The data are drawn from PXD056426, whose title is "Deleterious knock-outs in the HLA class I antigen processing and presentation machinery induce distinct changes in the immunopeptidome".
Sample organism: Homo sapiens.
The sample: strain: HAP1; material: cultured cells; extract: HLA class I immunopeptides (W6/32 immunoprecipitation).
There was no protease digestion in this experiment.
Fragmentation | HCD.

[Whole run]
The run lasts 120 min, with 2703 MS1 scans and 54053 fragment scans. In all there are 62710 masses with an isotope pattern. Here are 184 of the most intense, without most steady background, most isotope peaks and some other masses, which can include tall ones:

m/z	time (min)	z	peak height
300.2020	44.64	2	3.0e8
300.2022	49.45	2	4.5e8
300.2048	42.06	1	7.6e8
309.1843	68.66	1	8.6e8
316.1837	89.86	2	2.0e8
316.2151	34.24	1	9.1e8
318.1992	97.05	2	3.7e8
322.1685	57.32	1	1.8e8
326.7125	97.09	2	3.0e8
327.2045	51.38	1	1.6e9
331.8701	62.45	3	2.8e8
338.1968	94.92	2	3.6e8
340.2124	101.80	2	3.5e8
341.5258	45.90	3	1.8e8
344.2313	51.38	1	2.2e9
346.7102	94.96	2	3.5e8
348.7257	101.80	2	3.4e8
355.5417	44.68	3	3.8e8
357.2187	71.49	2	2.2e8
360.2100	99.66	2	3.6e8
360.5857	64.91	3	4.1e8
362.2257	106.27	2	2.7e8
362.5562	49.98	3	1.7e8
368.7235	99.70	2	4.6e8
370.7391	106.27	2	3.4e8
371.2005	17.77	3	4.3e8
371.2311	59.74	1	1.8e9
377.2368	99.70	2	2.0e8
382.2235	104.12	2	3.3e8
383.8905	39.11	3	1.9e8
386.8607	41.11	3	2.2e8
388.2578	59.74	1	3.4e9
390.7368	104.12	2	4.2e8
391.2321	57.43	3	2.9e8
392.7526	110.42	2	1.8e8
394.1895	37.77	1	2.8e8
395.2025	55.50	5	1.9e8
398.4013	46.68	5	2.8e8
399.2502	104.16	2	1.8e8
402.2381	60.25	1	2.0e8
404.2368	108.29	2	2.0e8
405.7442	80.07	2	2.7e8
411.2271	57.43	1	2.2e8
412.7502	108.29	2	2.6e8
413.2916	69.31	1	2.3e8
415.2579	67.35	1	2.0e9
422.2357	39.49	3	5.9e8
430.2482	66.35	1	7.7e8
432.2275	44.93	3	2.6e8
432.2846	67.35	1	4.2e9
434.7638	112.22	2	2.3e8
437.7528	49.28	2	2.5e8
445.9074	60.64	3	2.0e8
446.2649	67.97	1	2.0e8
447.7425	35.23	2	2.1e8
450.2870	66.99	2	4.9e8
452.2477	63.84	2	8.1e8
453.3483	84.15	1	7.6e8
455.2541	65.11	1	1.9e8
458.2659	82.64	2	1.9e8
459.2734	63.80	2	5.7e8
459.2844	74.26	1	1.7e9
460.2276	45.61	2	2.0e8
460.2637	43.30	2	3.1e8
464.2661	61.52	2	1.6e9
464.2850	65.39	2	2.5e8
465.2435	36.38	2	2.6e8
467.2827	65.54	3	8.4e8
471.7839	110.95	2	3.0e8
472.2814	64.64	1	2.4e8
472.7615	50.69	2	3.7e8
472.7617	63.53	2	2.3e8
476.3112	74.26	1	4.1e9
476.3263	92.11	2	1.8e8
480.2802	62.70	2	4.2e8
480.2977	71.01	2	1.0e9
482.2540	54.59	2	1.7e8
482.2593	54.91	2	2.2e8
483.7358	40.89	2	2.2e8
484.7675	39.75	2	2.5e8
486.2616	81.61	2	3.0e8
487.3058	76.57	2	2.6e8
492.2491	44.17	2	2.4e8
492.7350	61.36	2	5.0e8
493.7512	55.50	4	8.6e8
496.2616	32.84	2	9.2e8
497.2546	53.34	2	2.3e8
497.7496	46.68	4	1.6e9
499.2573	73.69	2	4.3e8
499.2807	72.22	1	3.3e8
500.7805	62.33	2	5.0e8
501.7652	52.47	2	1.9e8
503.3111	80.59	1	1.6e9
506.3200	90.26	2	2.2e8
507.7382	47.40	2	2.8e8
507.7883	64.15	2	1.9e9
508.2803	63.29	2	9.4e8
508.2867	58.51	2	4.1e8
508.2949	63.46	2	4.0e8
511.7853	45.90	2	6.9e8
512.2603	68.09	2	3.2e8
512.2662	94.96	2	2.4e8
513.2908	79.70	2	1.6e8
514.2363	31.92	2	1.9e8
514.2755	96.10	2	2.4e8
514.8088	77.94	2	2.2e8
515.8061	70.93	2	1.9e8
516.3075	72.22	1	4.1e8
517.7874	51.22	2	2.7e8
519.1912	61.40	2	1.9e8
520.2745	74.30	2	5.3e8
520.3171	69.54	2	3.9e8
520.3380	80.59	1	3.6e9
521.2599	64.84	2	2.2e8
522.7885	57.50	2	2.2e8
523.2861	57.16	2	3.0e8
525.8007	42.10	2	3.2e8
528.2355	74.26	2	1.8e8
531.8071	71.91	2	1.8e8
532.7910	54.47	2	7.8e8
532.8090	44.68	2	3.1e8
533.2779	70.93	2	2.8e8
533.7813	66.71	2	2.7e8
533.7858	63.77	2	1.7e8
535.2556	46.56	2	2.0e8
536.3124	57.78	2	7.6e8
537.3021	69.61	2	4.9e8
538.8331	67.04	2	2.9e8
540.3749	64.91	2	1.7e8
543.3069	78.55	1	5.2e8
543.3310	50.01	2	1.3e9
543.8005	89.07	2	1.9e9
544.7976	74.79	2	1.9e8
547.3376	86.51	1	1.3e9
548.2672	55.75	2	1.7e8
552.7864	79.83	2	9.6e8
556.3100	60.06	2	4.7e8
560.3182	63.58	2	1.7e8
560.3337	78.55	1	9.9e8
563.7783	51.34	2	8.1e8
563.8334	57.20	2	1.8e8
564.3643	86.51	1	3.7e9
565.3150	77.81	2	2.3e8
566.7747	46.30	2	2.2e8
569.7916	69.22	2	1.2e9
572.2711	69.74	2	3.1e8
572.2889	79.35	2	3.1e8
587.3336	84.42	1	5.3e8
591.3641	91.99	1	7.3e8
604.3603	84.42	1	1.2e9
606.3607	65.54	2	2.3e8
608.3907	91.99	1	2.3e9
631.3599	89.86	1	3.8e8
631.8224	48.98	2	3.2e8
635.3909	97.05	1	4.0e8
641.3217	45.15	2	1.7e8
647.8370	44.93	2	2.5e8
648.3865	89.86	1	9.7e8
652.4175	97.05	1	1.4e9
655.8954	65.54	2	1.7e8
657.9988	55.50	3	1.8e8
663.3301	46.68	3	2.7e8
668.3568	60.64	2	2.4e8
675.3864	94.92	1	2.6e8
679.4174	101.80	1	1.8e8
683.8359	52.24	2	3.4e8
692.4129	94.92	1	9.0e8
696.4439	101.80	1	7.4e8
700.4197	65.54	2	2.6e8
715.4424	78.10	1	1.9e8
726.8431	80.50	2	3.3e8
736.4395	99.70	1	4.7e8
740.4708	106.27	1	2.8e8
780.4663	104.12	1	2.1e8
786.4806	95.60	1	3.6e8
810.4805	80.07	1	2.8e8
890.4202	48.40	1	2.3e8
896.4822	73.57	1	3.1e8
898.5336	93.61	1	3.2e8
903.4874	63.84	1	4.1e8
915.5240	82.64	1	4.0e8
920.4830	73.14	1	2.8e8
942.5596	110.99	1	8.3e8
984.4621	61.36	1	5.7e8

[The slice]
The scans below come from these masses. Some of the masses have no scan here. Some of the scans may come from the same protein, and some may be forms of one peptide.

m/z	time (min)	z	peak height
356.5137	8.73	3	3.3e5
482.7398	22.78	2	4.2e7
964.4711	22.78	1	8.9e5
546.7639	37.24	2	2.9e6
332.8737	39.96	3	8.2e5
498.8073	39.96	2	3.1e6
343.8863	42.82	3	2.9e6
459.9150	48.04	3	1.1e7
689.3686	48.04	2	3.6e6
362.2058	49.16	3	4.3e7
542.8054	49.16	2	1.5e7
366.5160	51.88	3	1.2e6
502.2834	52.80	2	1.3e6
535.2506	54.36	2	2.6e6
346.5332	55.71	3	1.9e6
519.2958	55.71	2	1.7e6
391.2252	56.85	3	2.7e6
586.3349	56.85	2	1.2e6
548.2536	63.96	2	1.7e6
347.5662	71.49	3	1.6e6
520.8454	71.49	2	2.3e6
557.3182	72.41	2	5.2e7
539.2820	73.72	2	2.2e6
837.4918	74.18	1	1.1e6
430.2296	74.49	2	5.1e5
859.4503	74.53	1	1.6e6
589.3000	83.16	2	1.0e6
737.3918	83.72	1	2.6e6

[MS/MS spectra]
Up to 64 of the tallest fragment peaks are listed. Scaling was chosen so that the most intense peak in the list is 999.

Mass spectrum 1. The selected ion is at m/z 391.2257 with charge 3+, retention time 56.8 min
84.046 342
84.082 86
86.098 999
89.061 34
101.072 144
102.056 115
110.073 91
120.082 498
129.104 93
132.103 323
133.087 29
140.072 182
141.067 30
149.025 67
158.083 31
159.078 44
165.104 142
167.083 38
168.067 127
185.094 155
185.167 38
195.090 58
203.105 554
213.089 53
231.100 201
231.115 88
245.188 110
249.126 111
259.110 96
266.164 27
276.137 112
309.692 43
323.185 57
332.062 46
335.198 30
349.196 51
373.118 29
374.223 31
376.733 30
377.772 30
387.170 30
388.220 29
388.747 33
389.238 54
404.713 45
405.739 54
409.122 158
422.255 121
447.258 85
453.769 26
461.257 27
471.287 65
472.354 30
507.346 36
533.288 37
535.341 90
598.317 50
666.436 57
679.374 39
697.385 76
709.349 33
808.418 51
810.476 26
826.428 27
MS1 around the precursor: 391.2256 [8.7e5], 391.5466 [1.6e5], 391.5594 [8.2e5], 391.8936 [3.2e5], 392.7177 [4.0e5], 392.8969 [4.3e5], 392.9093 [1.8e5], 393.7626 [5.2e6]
Best hit: TEFQGHKVIL
Reliability: 0.99
Source protein: Zinc finger and BTB domain-containing protein 6 (ZBTB6, Q15916)
Identified fragments: {"imm E-H2O": 84.046, "imm K-NH3": 84.082, "imm L/I": 86.098, "imm Q": 101.072, "imm E": 102.056, "imm H": 110.073, "imm F": 120.082, "y1": 132.103, "int. GH": 195.090, "a2": 203.105, "b2-H2O": 213.089, "b2": 231.100, "y2": 245.188, "int. HK": 266.164, "int. FQ": 276.137, "int. GHK": 323.185, "y7-NH3^2": 389.238, "int. GHKV": 422.255, "y8^2": 471.287, "y4": 472.354, "y6": 666.436}

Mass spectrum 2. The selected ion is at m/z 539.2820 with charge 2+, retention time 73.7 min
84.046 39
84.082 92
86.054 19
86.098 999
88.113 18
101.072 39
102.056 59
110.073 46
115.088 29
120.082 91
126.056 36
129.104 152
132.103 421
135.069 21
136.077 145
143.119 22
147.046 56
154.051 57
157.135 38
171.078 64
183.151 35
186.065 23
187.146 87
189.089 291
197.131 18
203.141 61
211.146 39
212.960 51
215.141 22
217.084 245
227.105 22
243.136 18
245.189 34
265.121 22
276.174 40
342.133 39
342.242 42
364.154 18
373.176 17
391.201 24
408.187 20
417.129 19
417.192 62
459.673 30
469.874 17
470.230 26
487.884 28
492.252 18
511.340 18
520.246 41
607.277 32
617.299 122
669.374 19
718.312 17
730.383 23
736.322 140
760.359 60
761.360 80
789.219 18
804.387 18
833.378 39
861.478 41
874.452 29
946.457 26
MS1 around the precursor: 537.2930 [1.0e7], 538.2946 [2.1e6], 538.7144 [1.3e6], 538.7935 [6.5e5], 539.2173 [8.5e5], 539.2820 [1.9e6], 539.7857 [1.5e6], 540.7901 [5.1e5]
Best hit: SEFKDEPLL
Reliability: 0.99
Source protein: Phosphatidylinositol 3,4,5-trisphosphate-dependent Rac exchanger 2 protein (PREX2, Q70Z35)
Identified fragments: {"imm E-H2O": 84.046, "imm K-NH3": 84.082, "imm L/I": 86.098, "imm E": 102.056, "imm F": 120.082, "y1": 132.103, "int. PL-CO": 183.151, "a2": 189.089, "int. PL": 211.146, "b2": 217.084, "int. EP": 227.105, "y2": 245.189, "int. FK": 276.174, "int. DEP": 342.133, "y3": 342.242, "b3": 364.154, "int. KDE": 373.176, "int. FKD": 391.201, "b7-H2O^2": 408.187, "b7^2": 417.192, "int. KDEP": 470.230, "b4": 492.252, "int. EFKD": 520.246, "b5": 607.277, "b6-H2O": 718.312, "b6": 736.322, "b7": 833.378, "y7": 861.478, "b8": 946.457}

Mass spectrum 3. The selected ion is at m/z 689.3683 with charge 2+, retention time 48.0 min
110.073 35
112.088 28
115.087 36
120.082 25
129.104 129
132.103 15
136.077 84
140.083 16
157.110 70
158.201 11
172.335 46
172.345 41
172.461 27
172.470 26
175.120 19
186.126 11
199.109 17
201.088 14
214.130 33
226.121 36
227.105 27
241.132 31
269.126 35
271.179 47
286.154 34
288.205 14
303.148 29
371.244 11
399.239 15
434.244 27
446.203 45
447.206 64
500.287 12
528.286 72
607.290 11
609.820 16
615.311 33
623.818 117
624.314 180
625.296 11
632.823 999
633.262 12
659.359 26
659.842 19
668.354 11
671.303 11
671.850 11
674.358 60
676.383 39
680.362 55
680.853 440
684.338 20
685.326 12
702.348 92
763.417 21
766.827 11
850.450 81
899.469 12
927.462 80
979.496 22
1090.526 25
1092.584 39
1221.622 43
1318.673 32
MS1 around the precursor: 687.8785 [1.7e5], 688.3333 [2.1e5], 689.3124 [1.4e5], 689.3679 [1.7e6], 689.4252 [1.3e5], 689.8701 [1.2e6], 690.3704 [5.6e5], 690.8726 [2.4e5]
Best hit: REIESSPQYRL
Reliability: 0.99
Source protein: Ataxin-2-like protein (ATXN2L, Q8WWM7)
Identified fragments: {"imm R-NH3": 112.088, "y1": 132.103, "imm Y": 136.077, "int. PQ": 226.121, "b2-NH3": 269.126, "y2-NH3": 271.179, "b2": 286.154, "y2": 288.205, "a3": 371.244, "b3": 399.239, "y3-NH3": 434.244, "a4": 500.287, "b4": 528.286, "b5": 615.311, "b10^2": 623.818, "b10^2 isotope": 624.314, "y5-NH3": 659.359, "a6": 674.358, "y5": 676.383, "precursor-H2O^2": 680.362, "precursor-NH3^2": 680.853, "b6-H2O": 684.338, "b6-NH3": 685.326, "b6": 702.348, "y6": 763.417, "y7": 850.450, "a8": 899.469, "b8": 927.462, "y8": 979.496, "b9": 1090.526, "y9": 1092.584, "y10": 1221.622}

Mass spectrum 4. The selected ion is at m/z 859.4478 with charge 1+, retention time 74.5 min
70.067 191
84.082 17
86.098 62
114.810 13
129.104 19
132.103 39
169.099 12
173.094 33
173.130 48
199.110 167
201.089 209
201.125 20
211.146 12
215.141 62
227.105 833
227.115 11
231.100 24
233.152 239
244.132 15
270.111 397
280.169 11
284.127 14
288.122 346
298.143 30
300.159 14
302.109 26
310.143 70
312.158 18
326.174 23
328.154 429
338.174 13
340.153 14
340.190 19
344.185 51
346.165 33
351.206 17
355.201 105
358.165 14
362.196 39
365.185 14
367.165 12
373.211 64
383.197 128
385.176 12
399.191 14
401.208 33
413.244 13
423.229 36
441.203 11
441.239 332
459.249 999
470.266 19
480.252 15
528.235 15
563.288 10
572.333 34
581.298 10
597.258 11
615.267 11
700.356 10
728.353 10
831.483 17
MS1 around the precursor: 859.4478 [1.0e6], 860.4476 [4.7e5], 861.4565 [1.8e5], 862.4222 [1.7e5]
Best hit: AESLPETL
Reliability: 0.99
Source protein: Cytoplasmic dynein 1 light intermediate chain 2 (DYNC1LI2, O43237)
Identified fragments: {"imm P": 70.067, "imm L/I": 86.098, "y1": 132.103, "a2": 173.094, "int. SL-CO": 173.130, "int. PE-CO": 199.110, "b2": 201.089, "int. SL": 201.125, "int. LP": 211.146, "y2-H2O": 215.141, "int. PE": 227.105, "int. ET": 231.100, "y2": 233.152, "b3": 288.122, "int. PET-H2O": 310.143, "int. PET": 328.154, "int. LPE": 340.190, "y3-H2O": 344.185, "y3": 362.196, "a4": 373.211, "b4-H2O": 383.197, "b4": 401.208, "y4-H2O": 441.239, "y4": 459.249, "b5-H2O": 480.252, "y5": 572.333, "a7": 700.356, "b7": 728.353}

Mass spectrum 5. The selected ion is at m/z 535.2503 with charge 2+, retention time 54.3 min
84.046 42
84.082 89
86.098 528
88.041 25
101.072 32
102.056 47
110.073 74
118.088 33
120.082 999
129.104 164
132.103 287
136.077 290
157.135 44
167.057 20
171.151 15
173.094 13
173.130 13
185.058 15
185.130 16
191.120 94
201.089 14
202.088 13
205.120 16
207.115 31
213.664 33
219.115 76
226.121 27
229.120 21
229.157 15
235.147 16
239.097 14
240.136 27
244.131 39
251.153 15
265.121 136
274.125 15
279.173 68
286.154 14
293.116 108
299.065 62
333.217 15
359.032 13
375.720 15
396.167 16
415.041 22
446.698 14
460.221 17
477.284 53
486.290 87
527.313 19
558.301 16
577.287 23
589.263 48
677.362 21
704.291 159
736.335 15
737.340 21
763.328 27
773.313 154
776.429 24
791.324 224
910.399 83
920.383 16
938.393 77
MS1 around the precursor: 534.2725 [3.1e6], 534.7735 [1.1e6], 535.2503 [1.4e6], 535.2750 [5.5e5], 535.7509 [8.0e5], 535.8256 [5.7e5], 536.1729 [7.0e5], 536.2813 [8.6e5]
Best hit: RESSEDSFL
Reliability: 0.99
Source protein: Afadin (AFDN, P55196)
Identified fragments: {"imm E-H2O": 84.046, "imm L/I": 86.098, "imm D": 88.041, "imm E": 102.056, "imm F": 120.082, "y1": 132.103, "y2": 279.173, "b2": 286.154, "b7^2": 396.167, "b4": 460.221, "b5": 589.263, "b6": 704.291, "a7": 763.328, "b7-H2O": 773.313, "b7": 791.324, "a8": 910.399, "b8-H2O": 920.383, "b8": 938.393}

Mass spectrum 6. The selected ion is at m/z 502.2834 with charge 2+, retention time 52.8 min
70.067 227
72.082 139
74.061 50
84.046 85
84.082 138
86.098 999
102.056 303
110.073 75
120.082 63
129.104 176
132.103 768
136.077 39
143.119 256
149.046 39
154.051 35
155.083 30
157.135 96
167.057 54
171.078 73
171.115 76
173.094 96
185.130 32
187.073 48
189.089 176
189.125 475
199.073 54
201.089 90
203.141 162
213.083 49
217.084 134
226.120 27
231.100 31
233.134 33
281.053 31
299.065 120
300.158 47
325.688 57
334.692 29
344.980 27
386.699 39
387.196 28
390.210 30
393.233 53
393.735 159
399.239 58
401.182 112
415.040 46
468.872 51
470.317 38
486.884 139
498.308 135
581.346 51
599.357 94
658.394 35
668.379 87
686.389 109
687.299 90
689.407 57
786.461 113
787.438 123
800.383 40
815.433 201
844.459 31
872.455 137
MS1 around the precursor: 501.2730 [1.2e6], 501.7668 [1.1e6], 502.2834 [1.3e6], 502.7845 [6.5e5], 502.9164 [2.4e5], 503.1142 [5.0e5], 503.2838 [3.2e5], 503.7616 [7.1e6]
Best hit: REIVTSEGL
Reliability: 0.90
Source protein: E3 ubiquitin-protein ligase SHPRH (SHPRH, Q149N8)
Identified fragments: {"imm V": 72.082, "imm T": 74.061, "imm E-H2O": 84.046, "imm L/I": 86.098, "imm E": 102.056, "y1": 132.103, "int. TS-H2O": 171.078, "y2-H2O": 171.115, "int. EG": 187.073, "int. TS": 189.089, "y2": 189.125, "int. SE-H2O": 199.073, "int. SE": 217.084, "y3-H2O": 300.158, "b6-H2O^2": 334.692, "y4-H2O": 387.196, "b3": 399.239, "a4": 470.317, "b4": 498.308, "b5-H2O": 581.346, "b5": 599.357, "a6": 658.394, "b6-H2O": 668.379, "b6": 686.389, "a7": 787.438, "b7": 815.433, "a8": 844.459, "b8": 872.455}

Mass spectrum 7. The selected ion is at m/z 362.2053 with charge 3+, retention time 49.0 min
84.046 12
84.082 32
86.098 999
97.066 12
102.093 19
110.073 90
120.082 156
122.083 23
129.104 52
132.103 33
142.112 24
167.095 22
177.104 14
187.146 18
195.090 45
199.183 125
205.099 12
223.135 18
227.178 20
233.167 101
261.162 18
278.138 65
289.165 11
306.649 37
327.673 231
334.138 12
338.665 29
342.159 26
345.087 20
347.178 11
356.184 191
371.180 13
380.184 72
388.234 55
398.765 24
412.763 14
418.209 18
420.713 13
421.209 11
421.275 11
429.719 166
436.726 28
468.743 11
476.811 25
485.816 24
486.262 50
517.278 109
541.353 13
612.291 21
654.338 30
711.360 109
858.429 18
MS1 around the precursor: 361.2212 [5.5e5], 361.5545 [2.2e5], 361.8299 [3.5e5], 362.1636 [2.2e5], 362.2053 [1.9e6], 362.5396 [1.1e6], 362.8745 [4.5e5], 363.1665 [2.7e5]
Best hit: ILFGHENRV
Reliability: 0.99
Source protein: Guanine nucleotide-binding protein subunit beta-5 (GNB5, O14775)
Identified fragments: {"imm E-H2O": 84.046, "imm L/I": 86.098, "imm H": 110.073, "imm F": 120.082, "int. GH-CO": 167.095, "int. FG-CO": 177.104, "int. GH": 195.090, "a2": 199.183, "int. FG": 205.099, "b2": 227.178, "int. LF-CO": 233.167, "int. LF": 261.162, "y5^2": 327.673, "int. FGH": 342.159, "y6-H2O^2": 347.178, "y6^2": 356.184, "y3": 388.234, "y7-H2O^2": 420.713, "y7-NH3^2": 421.209, "y7^2": 429.719, "y8^2": 486.262, "y4": 517.278, "y5": 654.338, "y6": 711.360, "y7": 858.429}

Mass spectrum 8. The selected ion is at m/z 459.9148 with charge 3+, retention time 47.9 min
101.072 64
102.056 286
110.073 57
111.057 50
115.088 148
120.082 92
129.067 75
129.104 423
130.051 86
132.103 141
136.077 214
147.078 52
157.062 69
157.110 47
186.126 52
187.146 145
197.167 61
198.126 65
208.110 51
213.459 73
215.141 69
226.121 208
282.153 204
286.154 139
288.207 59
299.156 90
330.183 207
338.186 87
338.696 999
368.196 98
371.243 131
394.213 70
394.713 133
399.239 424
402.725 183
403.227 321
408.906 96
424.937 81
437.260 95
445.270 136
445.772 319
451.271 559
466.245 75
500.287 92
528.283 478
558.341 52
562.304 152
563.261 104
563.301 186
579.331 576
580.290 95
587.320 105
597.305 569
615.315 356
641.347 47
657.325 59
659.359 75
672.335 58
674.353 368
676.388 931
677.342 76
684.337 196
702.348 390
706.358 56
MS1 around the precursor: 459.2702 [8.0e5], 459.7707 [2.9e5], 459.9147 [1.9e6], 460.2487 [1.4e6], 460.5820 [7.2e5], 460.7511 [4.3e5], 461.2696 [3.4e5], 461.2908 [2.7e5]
The same neutral mass as scan 3, in a different charge state and at about the same time. Shared peaks include that scan's b2, b3, b4, b5, b6, y1, y2 and y5.
Best hit: REIESSPQYRL
Reliability: 0.99
Source protein: Ataxin-2-like protein (ATXN2L, Q8WWM7)
Identified fragments: {"imm Q": 101.072, "imm E": 102.056, "y1": 132.103, "imm Y": 136.077, "int. PQ-CO": 198.126, "int. PQ": 226.121, "b2": 286.154, "y2": 288.207, "b5-H2O^2": 299.156, "y5-NH3^2": 330.183, "y5^2": 338.696, "a3": 371.243, "b3": 399.239, "y3": 451.271, "a4": 500.287, "b4": 528.283, "y4-NH3": 562.304, "y4": 579.331, "a5": 587.320, "b5-H2O": 597.305, "b5": 615.315, "y5-NH3": 659.359, "a6": 674.353, "y5": 676.388, "b6-H2O": 684.337, "b6": 702.348}

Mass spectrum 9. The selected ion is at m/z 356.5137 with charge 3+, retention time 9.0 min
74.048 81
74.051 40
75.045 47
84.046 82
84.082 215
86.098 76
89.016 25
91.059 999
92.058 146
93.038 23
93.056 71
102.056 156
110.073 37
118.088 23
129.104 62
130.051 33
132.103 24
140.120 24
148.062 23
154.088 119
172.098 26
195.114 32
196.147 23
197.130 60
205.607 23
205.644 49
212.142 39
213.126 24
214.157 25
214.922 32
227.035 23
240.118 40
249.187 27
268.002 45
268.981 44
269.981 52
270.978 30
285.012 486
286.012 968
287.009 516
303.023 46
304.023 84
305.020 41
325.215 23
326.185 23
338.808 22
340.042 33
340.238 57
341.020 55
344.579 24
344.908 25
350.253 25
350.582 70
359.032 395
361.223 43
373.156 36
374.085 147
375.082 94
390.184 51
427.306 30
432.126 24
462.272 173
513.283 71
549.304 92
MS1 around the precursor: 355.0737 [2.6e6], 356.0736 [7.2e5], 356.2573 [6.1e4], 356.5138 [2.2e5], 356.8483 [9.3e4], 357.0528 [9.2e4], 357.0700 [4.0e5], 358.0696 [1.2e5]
Best hit: KM[+15.9949]NESTRSV
Reliability: 0.90
Source protein: DNA replication licensing factor MCM4 (MCM4, P33991)
Identified fragments: {"imm E-H2O": 84.046, "imm K-NH3": 84.082, "imm E": 102.056, "y1": 118.088, "b2-CH4SO": 212.142, "b3-CH4SO": 326.185, "y3": 361.223, "b3-NH3": 373.156, "b3": 390.184, "y4": 462.272, "y5": 549.304}

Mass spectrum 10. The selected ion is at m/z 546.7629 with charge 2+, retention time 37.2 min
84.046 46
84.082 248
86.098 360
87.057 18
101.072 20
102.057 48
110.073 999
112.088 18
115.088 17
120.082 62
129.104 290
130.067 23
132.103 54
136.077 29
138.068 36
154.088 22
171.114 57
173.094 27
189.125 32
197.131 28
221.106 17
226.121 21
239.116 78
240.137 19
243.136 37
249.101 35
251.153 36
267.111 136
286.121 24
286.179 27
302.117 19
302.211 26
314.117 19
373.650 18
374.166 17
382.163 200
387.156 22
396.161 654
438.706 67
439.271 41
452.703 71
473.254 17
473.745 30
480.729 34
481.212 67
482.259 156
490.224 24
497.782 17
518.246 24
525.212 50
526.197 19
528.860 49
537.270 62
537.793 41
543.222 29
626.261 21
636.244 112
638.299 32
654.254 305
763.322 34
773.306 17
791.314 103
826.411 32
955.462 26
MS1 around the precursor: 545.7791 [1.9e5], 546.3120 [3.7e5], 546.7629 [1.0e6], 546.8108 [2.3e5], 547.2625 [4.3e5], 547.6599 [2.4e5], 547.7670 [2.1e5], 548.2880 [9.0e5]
Best hit: HEDGSQHIGL
Reliability: 0.99
Source protein: tRNA-splicing endonuclease subunit Sen2 (TSEN2, Q8NCE0)
Identified fragments: {"imm E-H2O": 84.046, "imm L/I": 86.098, "imm Q": 101.072, "imm E": 102.057, "imm H": 110.073, "y1": 132.103, "y2-H2O": 171.114, "y2": 189.125, "a2": 239.116, "b2-H2O": 249.101, "int. HI": 251.153, "b2": 267.111, "y3": 302.211, "b7-H2O^2": 387.156, "b7^2": 396.161, "y4": 439.271, "b8^2": 452.703, "b9^2": 481.212, "b5": 526.197, "a6": 626.261, "b6-H2O": 636.244, "b6": 654.254, "a7": 763.322, "b7-H2O": 773.306, "b7": 791.314, "y8": 826.411, "y9": 955.462}

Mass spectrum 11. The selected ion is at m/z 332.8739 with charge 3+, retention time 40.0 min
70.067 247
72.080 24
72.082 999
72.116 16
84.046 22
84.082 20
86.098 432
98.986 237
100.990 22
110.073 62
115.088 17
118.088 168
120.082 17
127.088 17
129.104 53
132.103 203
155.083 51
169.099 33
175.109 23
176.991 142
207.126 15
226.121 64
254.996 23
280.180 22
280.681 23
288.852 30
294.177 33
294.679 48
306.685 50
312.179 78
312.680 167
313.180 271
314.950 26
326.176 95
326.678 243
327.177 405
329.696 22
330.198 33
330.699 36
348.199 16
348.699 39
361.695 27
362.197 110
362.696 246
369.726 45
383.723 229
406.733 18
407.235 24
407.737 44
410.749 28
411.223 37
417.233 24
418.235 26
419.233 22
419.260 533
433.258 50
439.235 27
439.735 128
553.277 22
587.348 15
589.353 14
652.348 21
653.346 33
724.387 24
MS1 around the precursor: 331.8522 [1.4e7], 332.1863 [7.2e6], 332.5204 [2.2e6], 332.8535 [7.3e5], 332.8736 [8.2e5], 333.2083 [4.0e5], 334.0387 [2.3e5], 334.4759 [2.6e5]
Best hit: REAVRPGVL
Reliability: 0.90
Source protein: 2-aminoethanethiol dioxygenase (ADO, Q96SZ5)
Identified fragments: {"imm P": 70.067, "imm V": 72.080, "imm E-H2O": 84.046, "imm L/I": 86.098, "y1": 132.103, "b5^2": 306.685, "b7^2": 383.723, "b8^2": 433.258, "b4-NH3": 439.235}

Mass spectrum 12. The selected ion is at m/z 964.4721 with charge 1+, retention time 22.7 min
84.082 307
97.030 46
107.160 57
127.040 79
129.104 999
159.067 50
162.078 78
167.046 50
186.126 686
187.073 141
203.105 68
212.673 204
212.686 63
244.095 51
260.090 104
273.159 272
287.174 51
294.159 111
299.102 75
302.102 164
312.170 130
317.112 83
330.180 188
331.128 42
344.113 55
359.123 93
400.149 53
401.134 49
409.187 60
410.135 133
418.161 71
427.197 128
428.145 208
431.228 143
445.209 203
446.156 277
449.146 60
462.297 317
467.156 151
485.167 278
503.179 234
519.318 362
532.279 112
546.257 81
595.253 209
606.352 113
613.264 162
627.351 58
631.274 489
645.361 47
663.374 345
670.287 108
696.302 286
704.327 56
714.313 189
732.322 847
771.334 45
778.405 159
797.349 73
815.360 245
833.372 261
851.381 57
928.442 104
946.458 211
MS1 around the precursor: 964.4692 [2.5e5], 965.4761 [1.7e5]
Best hit: GEDGSGKTTL
Reliability: 0.99
Source protein: Cytoplasmic dynein 1 light intermediate chain 2 (DYNC1LI2, O43237)
Identified fragments: {"imm K-NH3": 84.082, "int. GK": 186.126, "b2": 187.073, "int. TT": 203.105, "int. DGS": 260.090, "int. SGK": 273.159, "int. GKT": 287.174, "b3": 302.102, "int. DGSG": 317.112, "int. GSGK": 330.180, "a4": 331.128, "b4": 359.123, "a5": 418.161, "b5-H2O": 428.145, "b5": 446.156, "y4": 462.297, "b6-H2O": 485.167, "b6": 503.179, "y5": 519.318, "y6": 606.352, "b7-H2O": 613.264, "b7": 631.274, "y7-H2O": 645.361, "y7": 663.374, "a8": 704.327, "b8-H2O": 714.313, "b8": 732.322, "y8": 778.405, "b9-H2O": 815.360, "b9": 833.372, "precursor-H2O": 946.458}

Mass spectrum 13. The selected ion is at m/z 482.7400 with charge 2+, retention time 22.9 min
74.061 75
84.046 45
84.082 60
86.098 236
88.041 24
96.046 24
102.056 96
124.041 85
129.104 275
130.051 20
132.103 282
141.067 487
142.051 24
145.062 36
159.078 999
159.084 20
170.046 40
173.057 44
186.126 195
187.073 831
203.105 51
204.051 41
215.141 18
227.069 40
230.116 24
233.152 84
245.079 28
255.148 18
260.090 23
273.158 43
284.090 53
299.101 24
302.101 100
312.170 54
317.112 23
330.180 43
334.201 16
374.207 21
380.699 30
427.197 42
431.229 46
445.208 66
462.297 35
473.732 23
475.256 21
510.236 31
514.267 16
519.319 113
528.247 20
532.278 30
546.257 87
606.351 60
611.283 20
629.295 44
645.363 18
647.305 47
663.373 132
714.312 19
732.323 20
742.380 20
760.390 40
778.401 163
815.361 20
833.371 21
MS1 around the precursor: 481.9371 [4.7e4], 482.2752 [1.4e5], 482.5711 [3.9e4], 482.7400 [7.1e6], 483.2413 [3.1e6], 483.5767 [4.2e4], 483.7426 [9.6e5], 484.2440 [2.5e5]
Same neutral mass as scan 12, in a different charge state and at about the same time. The peaks in common include scan 12's b3, b8, b9, y4, y5, y6, y7 and y8.
Best hit: GEDGSGKTTL
Reliability: 0.99
Source protein: Cytoplasmic dynein 1 light intermediate chain 2 (DYNC1LI2, O43237)
Identified fragments: {"imm T": 74.061, "imm E-H2O": 84.046, "imm K-NH3": 84.082, "imm L/I": 86.098, "imm D": 88.041, "imm E": 102.056, "y1": 132.103, "int. GS": 145.062, "a2": 159.078, "int. DG": 173.057, "int. GK": 186.126, "b2": 187.073, "int. TT": 203.105, "y2-H2O": 215.141, "int. ED-H2O": 227.069, "y2": 233.152, "int. ED": 245.079, "int. SGK-H2O": 255.148, "int. DGS": 260.090, "int. SGK": 273.158, "b3-H2O": 284.090, "b3": 302.101, "int. DGSG": 317.112, "int. GSGK": 330.180, "y3": 334.201, "int. SGKT": 374.207, "y8-H2O^2": 380.699, "y4": 462.297, "precursor-H2O^2": 473.732, "y5": 519.319, "y6": 606.351, "y7-H2O": 645.363, "y7": 663.373, "b8-H2O": 714.312, "b8": 732.323, "y8-H2O": 760.390, "y8": 778.401, "b9-H2O": 815.361, "b9": 833.371}

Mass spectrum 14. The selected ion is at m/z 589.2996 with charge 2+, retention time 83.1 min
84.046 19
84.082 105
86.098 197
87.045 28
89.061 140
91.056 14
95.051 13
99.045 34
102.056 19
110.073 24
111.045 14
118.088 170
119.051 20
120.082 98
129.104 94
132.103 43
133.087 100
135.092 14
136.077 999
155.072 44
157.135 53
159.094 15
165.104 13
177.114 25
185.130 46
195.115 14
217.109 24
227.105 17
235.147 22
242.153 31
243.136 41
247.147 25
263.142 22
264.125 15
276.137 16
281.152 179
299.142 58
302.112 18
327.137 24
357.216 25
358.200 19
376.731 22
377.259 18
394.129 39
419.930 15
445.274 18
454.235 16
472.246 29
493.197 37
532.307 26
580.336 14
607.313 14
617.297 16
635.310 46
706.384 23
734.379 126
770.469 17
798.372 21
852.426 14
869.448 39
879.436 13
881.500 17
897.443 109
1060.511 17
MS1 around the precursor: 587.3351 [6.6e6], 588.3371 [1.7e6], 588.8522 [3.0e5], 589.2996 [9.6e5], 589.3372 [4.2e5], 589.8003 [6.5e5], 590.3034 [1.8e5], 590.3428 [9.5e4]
Best hit: KLDDYVYYV
Reliability: 0.99
Source protein: E3 ubiquitin-protein ligase RNF139 (RNF139, Q8WU17)
Identified fragments: {"imm K-NH3": 84.082, "imm L/I": 86.098, "y1": 118.088, "imm Y": 136.077, "y2-H2O": 263.142, "y2": 281.152, "int. YY-CO": 299.142, "int. YY": 327.137, "b3": 357.216, "int. DDY": 394.129, "b4-H2O": 454.235, "b4": 472.246, "int. DDYV": 493.197, "a5": 607.313, "b5-H2O": 617.297, "b5": 635.310, "a6": 706.384, "b6": 734.379, "a7": 869.448, "b7-H2O": 879.436, "b7": 897.443, "b8": 1060.511}

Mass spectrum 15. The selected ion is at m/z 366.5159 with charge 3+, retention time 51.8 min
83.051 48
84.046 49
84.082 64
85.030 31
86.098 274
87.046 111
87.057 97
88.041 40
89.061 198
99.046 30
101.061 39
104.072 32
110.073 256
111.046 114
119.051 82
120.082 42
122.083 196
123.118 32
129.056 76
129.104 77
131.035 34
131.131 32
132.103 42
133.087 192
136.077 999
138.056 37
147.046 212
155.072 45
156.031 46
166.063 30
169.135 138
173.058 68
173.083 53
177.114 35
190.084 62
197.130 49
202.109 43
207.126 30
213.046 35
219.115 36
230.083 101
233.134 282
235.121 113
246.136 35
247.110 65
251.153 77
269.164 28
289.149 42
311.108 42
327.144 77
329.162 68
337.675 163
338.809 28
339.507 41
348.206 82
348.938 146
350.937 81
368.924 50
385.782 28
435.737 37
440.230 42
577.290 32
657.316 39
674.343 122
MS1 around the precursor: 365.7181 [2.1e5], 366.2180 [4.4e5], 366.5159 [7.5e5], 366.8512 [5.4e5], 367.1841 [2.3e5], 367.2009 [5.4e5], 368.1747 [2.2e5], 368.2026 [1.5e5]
Best hit: YM[+15.9949]LPHLHNG
Reliability: 0.99
Source protein: Thioredoxin-like protein 4A (TXNL4A, P83876)
Identified fragments: {"imm L/I": 86.098, "imm N": 87.057, "imm H": 110.073, "imm Y": 136.077, "y2-NH3": 173.058, "y2": 190.084, "b2-CH4SO": 247.110, "y5^2": 289.149, "b2": 311.108, "y3": 327.144, "y6-NH3^2": 329.162, "y6^2": 337.675, "int. LPH": 348.206, "y4": 440.230, "y5": 577.290, "y6-NH3": 657.316, "y6": 674.343}

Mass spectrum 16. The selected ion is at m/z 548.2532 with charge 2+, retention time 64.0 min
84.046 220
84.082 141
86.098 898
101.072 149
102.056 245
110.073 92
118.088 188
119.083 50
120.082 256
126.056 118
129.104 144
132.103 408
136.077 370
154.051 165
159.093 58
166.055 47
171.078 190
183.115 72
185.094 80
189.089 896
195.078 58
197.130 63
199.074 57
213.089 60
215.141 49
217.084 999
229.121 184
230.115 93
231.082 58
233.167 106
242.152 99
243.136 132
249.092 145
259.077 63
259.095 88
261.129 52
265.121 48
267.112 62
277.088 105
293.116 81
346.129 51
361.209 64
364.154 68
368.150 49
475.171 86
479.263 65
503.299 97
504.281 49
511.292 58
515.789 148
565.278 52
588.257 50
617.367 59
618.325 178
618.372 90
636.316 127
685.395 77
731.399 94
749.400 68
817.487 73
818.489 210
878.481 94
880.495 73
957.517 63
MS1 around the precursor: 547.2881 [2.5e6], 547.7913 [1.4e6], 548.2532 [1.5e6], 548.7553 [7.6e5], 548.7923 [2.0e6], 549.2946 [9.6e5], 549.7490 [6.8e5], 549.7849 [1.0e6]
Best hit: SEEEIM[+15.9949]TQL
Reliability: 0.99
Source protein: Sister chromatid cohesion protein DCC1 (DSCC1, Q9BVC3)
Identified fragments: {"imm E-H2O": 84.046, "imm L/I": 86.098, "imm Q": 101.072, "imm E": 102.056, "y1": 132.103, "a2": 189.089, "b2-H2O": 199.074, "b2": 217.084, "y2-H2O": 242.152, "y2-NH3": 243.136, "b3": 346.129, "y3": 361.209, "b4": 475.171, "b5": 588.257}

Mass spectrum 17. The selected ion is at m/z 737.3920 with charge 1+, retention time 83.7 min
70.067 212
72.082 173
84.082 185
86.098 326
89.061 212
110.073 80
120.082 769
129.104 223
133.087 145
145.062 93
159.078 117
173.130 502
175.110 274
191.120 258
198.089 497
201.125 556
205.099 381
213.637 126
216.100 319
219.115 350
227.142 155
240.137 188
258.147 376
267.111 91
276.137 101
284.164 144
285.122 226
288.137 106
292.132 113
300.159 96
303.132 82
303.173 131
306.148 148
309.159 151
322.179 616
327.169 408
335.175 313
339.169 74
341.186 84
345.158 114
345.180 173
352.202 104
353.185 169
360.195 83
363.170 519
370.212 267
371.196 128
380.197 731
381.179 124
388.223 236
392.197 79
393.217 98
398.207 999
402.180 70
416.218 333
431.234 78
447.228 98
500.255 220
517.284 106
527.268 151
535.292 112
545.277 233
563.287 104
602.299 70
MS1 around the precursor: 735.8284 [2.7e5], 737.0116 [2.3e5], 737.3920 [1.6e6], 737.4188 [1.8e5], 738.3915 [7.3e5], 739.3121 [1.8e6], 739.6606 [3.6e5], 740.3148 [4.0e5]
Best hit: SLGSAFGV
Reliability: 0.99
Source protein: Phosphatidylinositol 3,4,5-trisphosphate-dependent Rac exchanger 2 protein (PREX2, Q70Z35)
Identified fragments: {"imm V": 72.082, "imm L/I": 86.098, "imm F": 120.082, "int. GS": 145.062, "int. SA": 159.078, "a2": 173.130, "y2": 175.110, "int. AF-CO": 191.120, "int. GSA-H2O": 198.089, "b2": 201.125, "int. FG": 205.099, "int. GSA": 216.100, "int. AF": 219.115, "b3": 258.147, "int. AFG": 276.137, "int. SAF-H2O": 288.137, "int. SAF": 306.148, "y3": 322.179, "b4-H2O": 327.169, "b4": 345.180, "int. GSAF": 363.170, "a5": 388.223, "y4": 393.217, "b5-H2O": 398.207, "b5": 416.218, "a6": 535.292, "b6-H2O": 545.277, "b6": 563.287, "b7-H2O": 602.299}

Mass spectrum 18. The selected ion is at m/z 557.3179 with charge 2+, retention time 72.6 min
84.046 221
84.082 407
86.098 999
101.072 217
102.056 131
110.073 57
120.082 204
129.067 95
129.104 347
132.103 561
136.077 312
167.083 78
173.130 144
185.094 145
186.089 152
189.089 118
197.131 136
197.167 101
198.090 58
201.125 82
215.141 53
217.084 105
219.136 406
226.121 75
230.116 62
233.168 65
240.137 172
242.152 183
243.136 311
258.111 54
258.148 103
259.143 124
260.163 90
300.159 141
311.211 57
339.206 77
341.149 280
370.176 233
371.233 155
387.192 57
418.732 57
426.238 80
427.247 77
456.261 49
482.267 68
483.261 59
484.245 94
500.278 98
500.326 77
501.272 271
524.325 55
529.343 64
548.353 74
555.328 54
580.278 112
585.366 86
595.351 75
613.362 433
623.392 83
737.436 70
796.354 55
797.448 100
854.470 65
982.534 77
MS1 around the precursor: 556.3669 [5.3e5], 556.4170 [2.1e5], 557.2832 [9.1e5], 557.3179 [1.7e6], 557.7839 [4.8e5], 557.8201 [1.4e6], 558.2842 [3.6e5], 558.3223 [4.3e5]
Best hit: KEIELPSGQL
Reliability: 0.99
Source protein: RNA cytidine acetyltransferase (NAT10, Q9H0A0)
Identified fragments: {"imm E-H2O": 84.046, "imm K-NH3": 84.082, "imm L/I": 86.098, "imm Q": 101.072, "imm E": 102.056, "y1": 132.103, "int. PS-H2O": 167.083, "int. PS": 185.094, "int. GQ": 186.089, "b2-H2O": 240.137, "y2-H2O": 242.152, "y2-NH3": 243.136, "b2": 258.148, "y2": 260.163, "y3-NH3": 300.159, "int. PSGQ": 370.176, "b3": 371.233, "y4-NH3": 387.192, "b8-H2O^2": 418.732, "b4-H2O": 482.267, "y5-NH3": 484.245, "b4": 500.278, "y5": 501.272, "a5": 585.366, "b5-H2O": 595.351, "b5": 613.362, "b7": 797.448, "b8": 854.470, "b9": 982.534}

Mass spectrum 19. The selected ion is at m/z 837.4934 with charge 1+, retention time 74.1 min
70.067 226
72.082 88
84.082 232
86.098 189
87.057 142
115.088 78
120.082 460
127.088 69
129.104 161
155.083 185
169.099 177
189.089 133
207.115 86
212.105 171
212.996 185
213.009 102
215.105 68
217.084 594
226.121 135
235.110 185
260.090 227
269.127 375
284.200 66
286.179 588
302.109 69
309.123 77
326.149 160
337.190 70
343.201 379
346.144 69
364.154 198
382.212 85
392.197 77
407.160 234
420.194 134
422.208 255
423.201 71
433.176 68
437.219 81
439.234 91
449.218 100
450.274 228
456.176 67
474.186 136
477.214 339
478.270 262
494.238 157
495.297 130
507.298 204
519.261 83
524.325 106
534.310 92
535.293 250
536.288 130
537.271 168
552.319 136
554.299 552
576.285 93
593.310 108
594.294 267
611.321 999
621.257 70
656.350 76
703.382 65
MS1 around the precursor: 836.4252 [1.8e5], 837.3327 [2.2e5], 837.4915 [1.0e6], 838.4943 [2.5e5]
Best hit: LLGPNGPAV
Reliability: 0.99
Source protein: Cytoplasmic dynein 1 light intermediate chain 2 (DYNC1LI2, O43237)
Identified fragments: {"imm P": 70.067, "imm V": 72.082, "imm L/I": 86.098, "imm N": 87.057, "int. GPA": 226.121, "int. GPN": 269.127, "b3": 284.200, "y3": 286.179, "int. GPNG": 326.149, "y4": 343.201, "int. LGPN": 382.212, "int. PNGPA": 437.219, "b5-NH3": 478.270, "b5": 495.297, "a6": 524.325, "b6-H2O": 534.310, "b6-NH3": 535.293, "b6-NH3 isotope": 536.288, "y6-NH3": 537.271, "b6": 552.319, "y6": 554.299, "y7-NH3": 594.294, "y7": 611.321, "b8-NH3": 703.382}

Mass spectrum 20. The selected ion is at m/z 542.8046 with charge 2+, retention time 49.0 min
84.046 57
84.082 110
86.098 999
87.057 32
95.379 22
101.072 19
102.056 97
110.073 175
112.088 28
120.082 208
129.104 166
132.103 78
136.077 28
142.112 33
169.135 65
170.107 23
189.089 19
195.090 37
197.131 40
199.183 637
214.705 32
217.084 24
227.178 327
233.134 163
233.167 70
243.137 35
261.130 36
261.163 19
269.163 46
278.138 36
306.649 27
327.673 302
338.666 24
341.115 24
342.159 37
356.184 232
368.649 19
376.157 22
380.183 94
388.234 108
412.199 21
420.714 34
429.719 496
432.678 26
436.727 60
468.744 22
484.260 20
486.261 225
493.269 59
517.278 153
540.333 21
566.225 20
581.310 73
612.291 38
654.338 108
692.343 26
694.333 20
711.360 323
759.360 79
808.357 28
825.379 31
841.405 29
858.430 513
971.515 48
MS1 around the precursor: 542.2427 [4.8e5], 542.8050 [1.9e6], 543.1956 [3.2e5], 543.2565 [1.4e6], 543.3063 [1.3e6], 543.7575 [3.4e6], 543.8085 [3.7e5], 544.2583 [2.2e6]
Same neutral mass as scan 7, at another charge and at about the same time. Shared peaks include scan 7's y4, y5, y5^2, y6, y6^2, y7, y7^2 and y8^2.
Best hit: ILFGHENRV
Reliability: 0.99
Source protein: Guanine nucleotide-binding protein subunit beta-5 (GNB5, O14775)
Identified fragments: {"imm E-H2O": 84.046, "imm L/I": 86.098, "imm N": 87.057, "imm E": 102.056, "imm H": 110.073, "imm R-NH3": 112.088, "imm F": 120.082, "int. GH": 195.090, "a2": 199.183, "b2": 227.178, "int. LF-CO": 233.167, "int. LF": 261.163, "y5^2": 327.673, "int. FGH": 342.159, "y6^2": 356.184, "y3": 388.234, "y7-H2O^2": 420.714, "y7^2": 429.719, "b8^2": 484.260, "y8^2": 486.261, "y4": 517.278, "y5": 654.338, "y6-NH3": 694.333, "y6": 711.360, "y7-NH3": 841.405, "y7": 858.430, "y8": 971.515}

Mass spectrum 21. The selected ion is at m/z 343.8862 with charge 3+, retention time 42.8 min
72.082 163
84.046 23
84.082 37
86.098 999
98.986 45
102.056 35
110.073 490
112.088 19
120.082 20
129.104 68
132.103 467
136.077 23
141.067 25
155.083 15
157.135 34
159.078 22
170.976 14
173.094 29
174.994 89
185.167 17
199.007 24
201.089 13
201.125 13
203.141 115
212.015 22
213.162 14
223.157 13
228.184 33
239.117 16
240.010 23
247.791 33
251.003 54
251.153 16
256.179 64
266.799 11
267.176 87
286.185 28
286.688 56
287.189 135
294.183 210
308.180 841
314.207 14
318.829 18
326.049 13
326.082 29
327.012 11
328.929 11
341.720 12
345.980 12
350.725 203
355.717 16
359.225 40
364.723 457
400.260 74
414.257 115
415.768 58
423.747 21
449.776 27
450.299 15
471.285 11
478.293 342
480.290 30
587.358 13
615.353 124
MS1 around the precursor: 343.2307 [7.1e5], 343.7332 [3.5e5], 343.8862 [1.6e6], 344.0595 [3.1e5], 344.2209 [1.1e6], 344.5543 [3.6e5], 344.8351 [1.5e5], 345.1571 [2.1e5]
Best hit: RLAHHLVAL
Reliability: 0.99
Source protein: DNA replication licensing factor MCM4 (MCM4, P33991)
Identified fragments: {"imm V": 72.082, "imm L/I": 86.098, "imm H": 110.073, "imm R-NH3": 112.088, "y1": 132.103, "int. LV-CO": 185.167, "y2": 203.141, "int. LV": 213.162, "int. HL-CO": 223.157, "int. HL": 251.153, "b5^2": 308.180, "b6-H2O^2": 355.717, "b6^2": 364.723, "b7^2": 414.257, "b8^2": 449.776, "a4": 450.299, "b4": 478.293, "a5": 587.358, "b5": 615.353}

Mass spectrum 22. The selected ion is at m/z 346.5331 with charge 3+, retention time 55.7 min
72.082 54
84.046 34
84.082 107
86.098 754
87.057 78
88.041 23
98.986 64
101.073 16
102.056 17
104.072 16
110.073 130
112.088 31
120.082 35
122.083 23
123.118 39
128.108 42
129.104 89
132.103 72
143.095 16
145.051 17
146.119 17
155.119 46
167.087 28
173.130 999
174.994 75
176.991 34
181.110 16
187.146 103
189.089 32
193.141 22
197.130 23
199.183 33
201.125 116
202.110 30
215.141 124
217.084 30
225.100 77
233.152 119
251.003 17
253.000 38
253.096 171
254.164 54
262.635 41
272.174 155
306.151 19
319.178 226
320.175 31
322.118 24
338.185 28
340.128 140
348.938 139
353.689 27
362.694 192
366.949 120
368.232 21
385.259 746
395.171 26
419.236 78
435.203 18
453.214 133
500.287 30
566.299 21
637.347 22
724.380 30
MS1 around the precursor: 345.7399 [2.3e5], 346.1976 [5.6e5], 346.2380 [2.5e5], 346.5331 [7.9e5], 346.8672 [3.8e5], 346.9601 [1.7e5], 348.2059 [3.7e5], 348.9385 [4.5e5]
Best hit: SLLSHDPRL
Reliability: 0.99
Source protein: FAD-dependent oxidoreductase domain-containing protein 2 (FOXRED2, Q8IWF2)
Identified fragments: {"imm L/I": 86.098, "imm D": 88.041, "imm H": 110.073, "imm R-NH3": 112.088, "y1": 132.103, "a2": 173.130, "b2": 201.125, "int. SH": 225.100, "int. HD": 253.096, "int. PR": 254.164, "y5^2": 319.178, "int. LSH-H2O": 320.175, "int. SHD-H2O": 322.118, "int. LSH": 338.185, "int. SHD": 340.128, "y6-H2O^2": 353.689, "y6^2": 362.694, "y3-NH3": 368.232, "y3": 385.259, "y7^2": 419.236, "int. LSHD": 453.214, "y4": 500.287, "y5": 637.347, "y6": 724.380}

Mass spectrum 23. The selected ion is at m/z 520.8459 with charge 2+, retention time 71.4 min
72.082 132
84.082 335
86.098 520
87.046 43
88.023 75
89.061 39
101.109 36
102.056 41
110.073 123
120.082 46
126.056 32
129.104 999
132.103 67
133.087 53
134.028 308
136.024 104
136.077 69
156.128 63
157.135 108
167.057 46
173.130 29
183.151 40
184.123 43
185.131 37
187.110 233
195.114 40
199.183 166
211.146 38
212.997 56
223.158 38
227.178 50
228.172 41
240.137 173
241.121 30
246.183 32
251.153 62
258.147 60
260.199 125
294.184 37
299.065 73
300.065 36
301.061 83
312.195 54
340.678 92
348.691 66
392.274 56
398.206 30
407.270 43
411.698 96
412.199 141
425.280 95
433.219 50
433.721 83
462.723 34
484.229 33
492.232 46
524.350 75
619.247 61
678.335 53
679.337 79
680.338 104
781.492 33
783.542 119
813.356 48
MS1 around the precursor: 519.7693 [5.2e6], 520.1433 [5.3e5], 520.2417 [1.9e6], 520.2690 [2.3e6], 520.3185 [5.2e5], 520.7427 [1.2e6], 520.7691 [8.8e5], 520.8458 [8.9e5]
Best hit: KEPLTIVKL
Reliability: 0.90
Source protein: tRNA-splicing endonuclease subunit Sen2 (TSEN2, Q8NCE0)
Identified fragments: {"imm V": 72.082, "imm K-NH3": 84.082, "imm L/I": 86.098, "a1": 101.109, "imm E": 102.056, "y1": 132.103, "b2-H2O": 240.137, "b2-NH3": 241.121, "b2": 258.147, "y2": 260.199, "int. PLT-H2O": 294.184, "int. PLT": 312.195, "y7^2": 392.274, "int. PLTI": 425.280, "int. PLTIV": 524.350, "b7": 781.492, "y7": 783.542}

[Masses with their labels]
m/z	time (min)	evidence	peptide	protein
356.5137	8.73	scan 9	KM[+15.9949]NESTRSV	MCM4
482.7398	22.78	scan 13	GEDGSGKTTL	DYNC1LI2
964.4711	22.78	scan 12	GEDGSGKTTL	DYNC1LI2
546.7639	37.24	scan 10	HEDGSQHIGL	TSEN2
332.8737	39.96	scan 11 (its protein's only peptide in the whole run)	REAVRPGVL	ADO (rests on one peptide)
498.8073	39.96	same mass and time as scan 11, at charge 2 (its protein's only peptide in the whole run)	REAVRPGVL	ADO (rests on one peptide)
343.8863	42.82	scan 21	RLAHHLVAL	MCM4
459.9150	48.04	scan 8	REIESSPQYRL	ATXN2L
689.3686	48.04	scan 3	REIESSPQYRL	ATXN2L
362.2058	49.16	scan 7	ILFGHENRV	GNB5
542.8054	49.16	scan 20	ILFGHENRV	GNB5
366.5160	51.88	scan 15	YM[+15.9949]LPHLHNG	TXNL4A
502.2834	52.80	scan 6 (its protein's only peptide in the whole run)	REIVTSEGL	SHPRH (rests on one peptide)
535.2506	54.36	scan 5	RESSEDSFL	AFDN
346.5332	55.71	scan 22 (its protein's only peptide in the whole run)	SLLSHDPRL	FOXRED2 (rests on one peptide)
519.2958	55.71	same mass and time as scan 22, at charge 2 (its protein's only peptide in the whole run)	SLLSHDPRL	FOXRED2 (rests on one peptide)
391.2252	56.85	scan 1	TEFQGHKVIL	ZBTB6
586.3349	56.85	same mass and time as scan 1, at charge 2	TEFQGHKVIL	ZBTB6
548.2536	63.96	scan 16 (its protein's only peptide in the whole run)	SEEEIM[+15.9949]TQL	DSCC1 (rests on one peptide)
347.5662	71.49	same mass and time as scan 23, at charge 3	KEPLTIVKL	TSEN2
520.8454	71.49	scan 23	KEPLTIVKL	TSEN2
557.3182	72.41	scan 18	KEIELPSGQL	NAT10
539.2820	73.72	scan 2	SEFKDEPLL	PREX2
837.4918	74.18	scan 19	LLGPNGPAV	DYNC1LI2
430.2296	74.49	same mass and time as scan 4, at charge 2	AESLPETL	DYNC1LI2
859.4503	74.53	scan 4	AESLPETL	DYNC1LI2
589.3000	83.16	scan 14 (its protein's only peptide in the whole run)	KLDDYVYYV	RNF139 (rests on one peptide)
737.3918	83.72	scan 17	SLGSAFGV	PREX2

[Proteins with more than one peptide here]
- Scans 2 and 17: 2 peptides of Phosphatidylinositol 3,4,5-trisphosphate-dependent Rac exchanger 2 protein (PREX2, Q70Z35). These scans cover residues 552-560 and 953-960 of its 1606 residues.
- Scans 4, 12, 13 and 19: 3 peptides of Cytoplasmic dynein 1 light intermediate chain 2 (DYNC1LI2, O43237). These scans cover residues 11-19, 61-70 and 125-132 of its 492 residues.
- Scans 9 and 21: 2 peptides of DNA replication licensing factor MCM4 (MCM4, P33991). These scans cover residues 578-586 and 661-669 of its 863 residues.
- Scans 10 and 23: 2 peptides of tRNA-splicing endonuclease subunit Sen2 (TSEN2, Q8NCE0). These scans cover residues 236-245 and 320-328 of its 465 residues.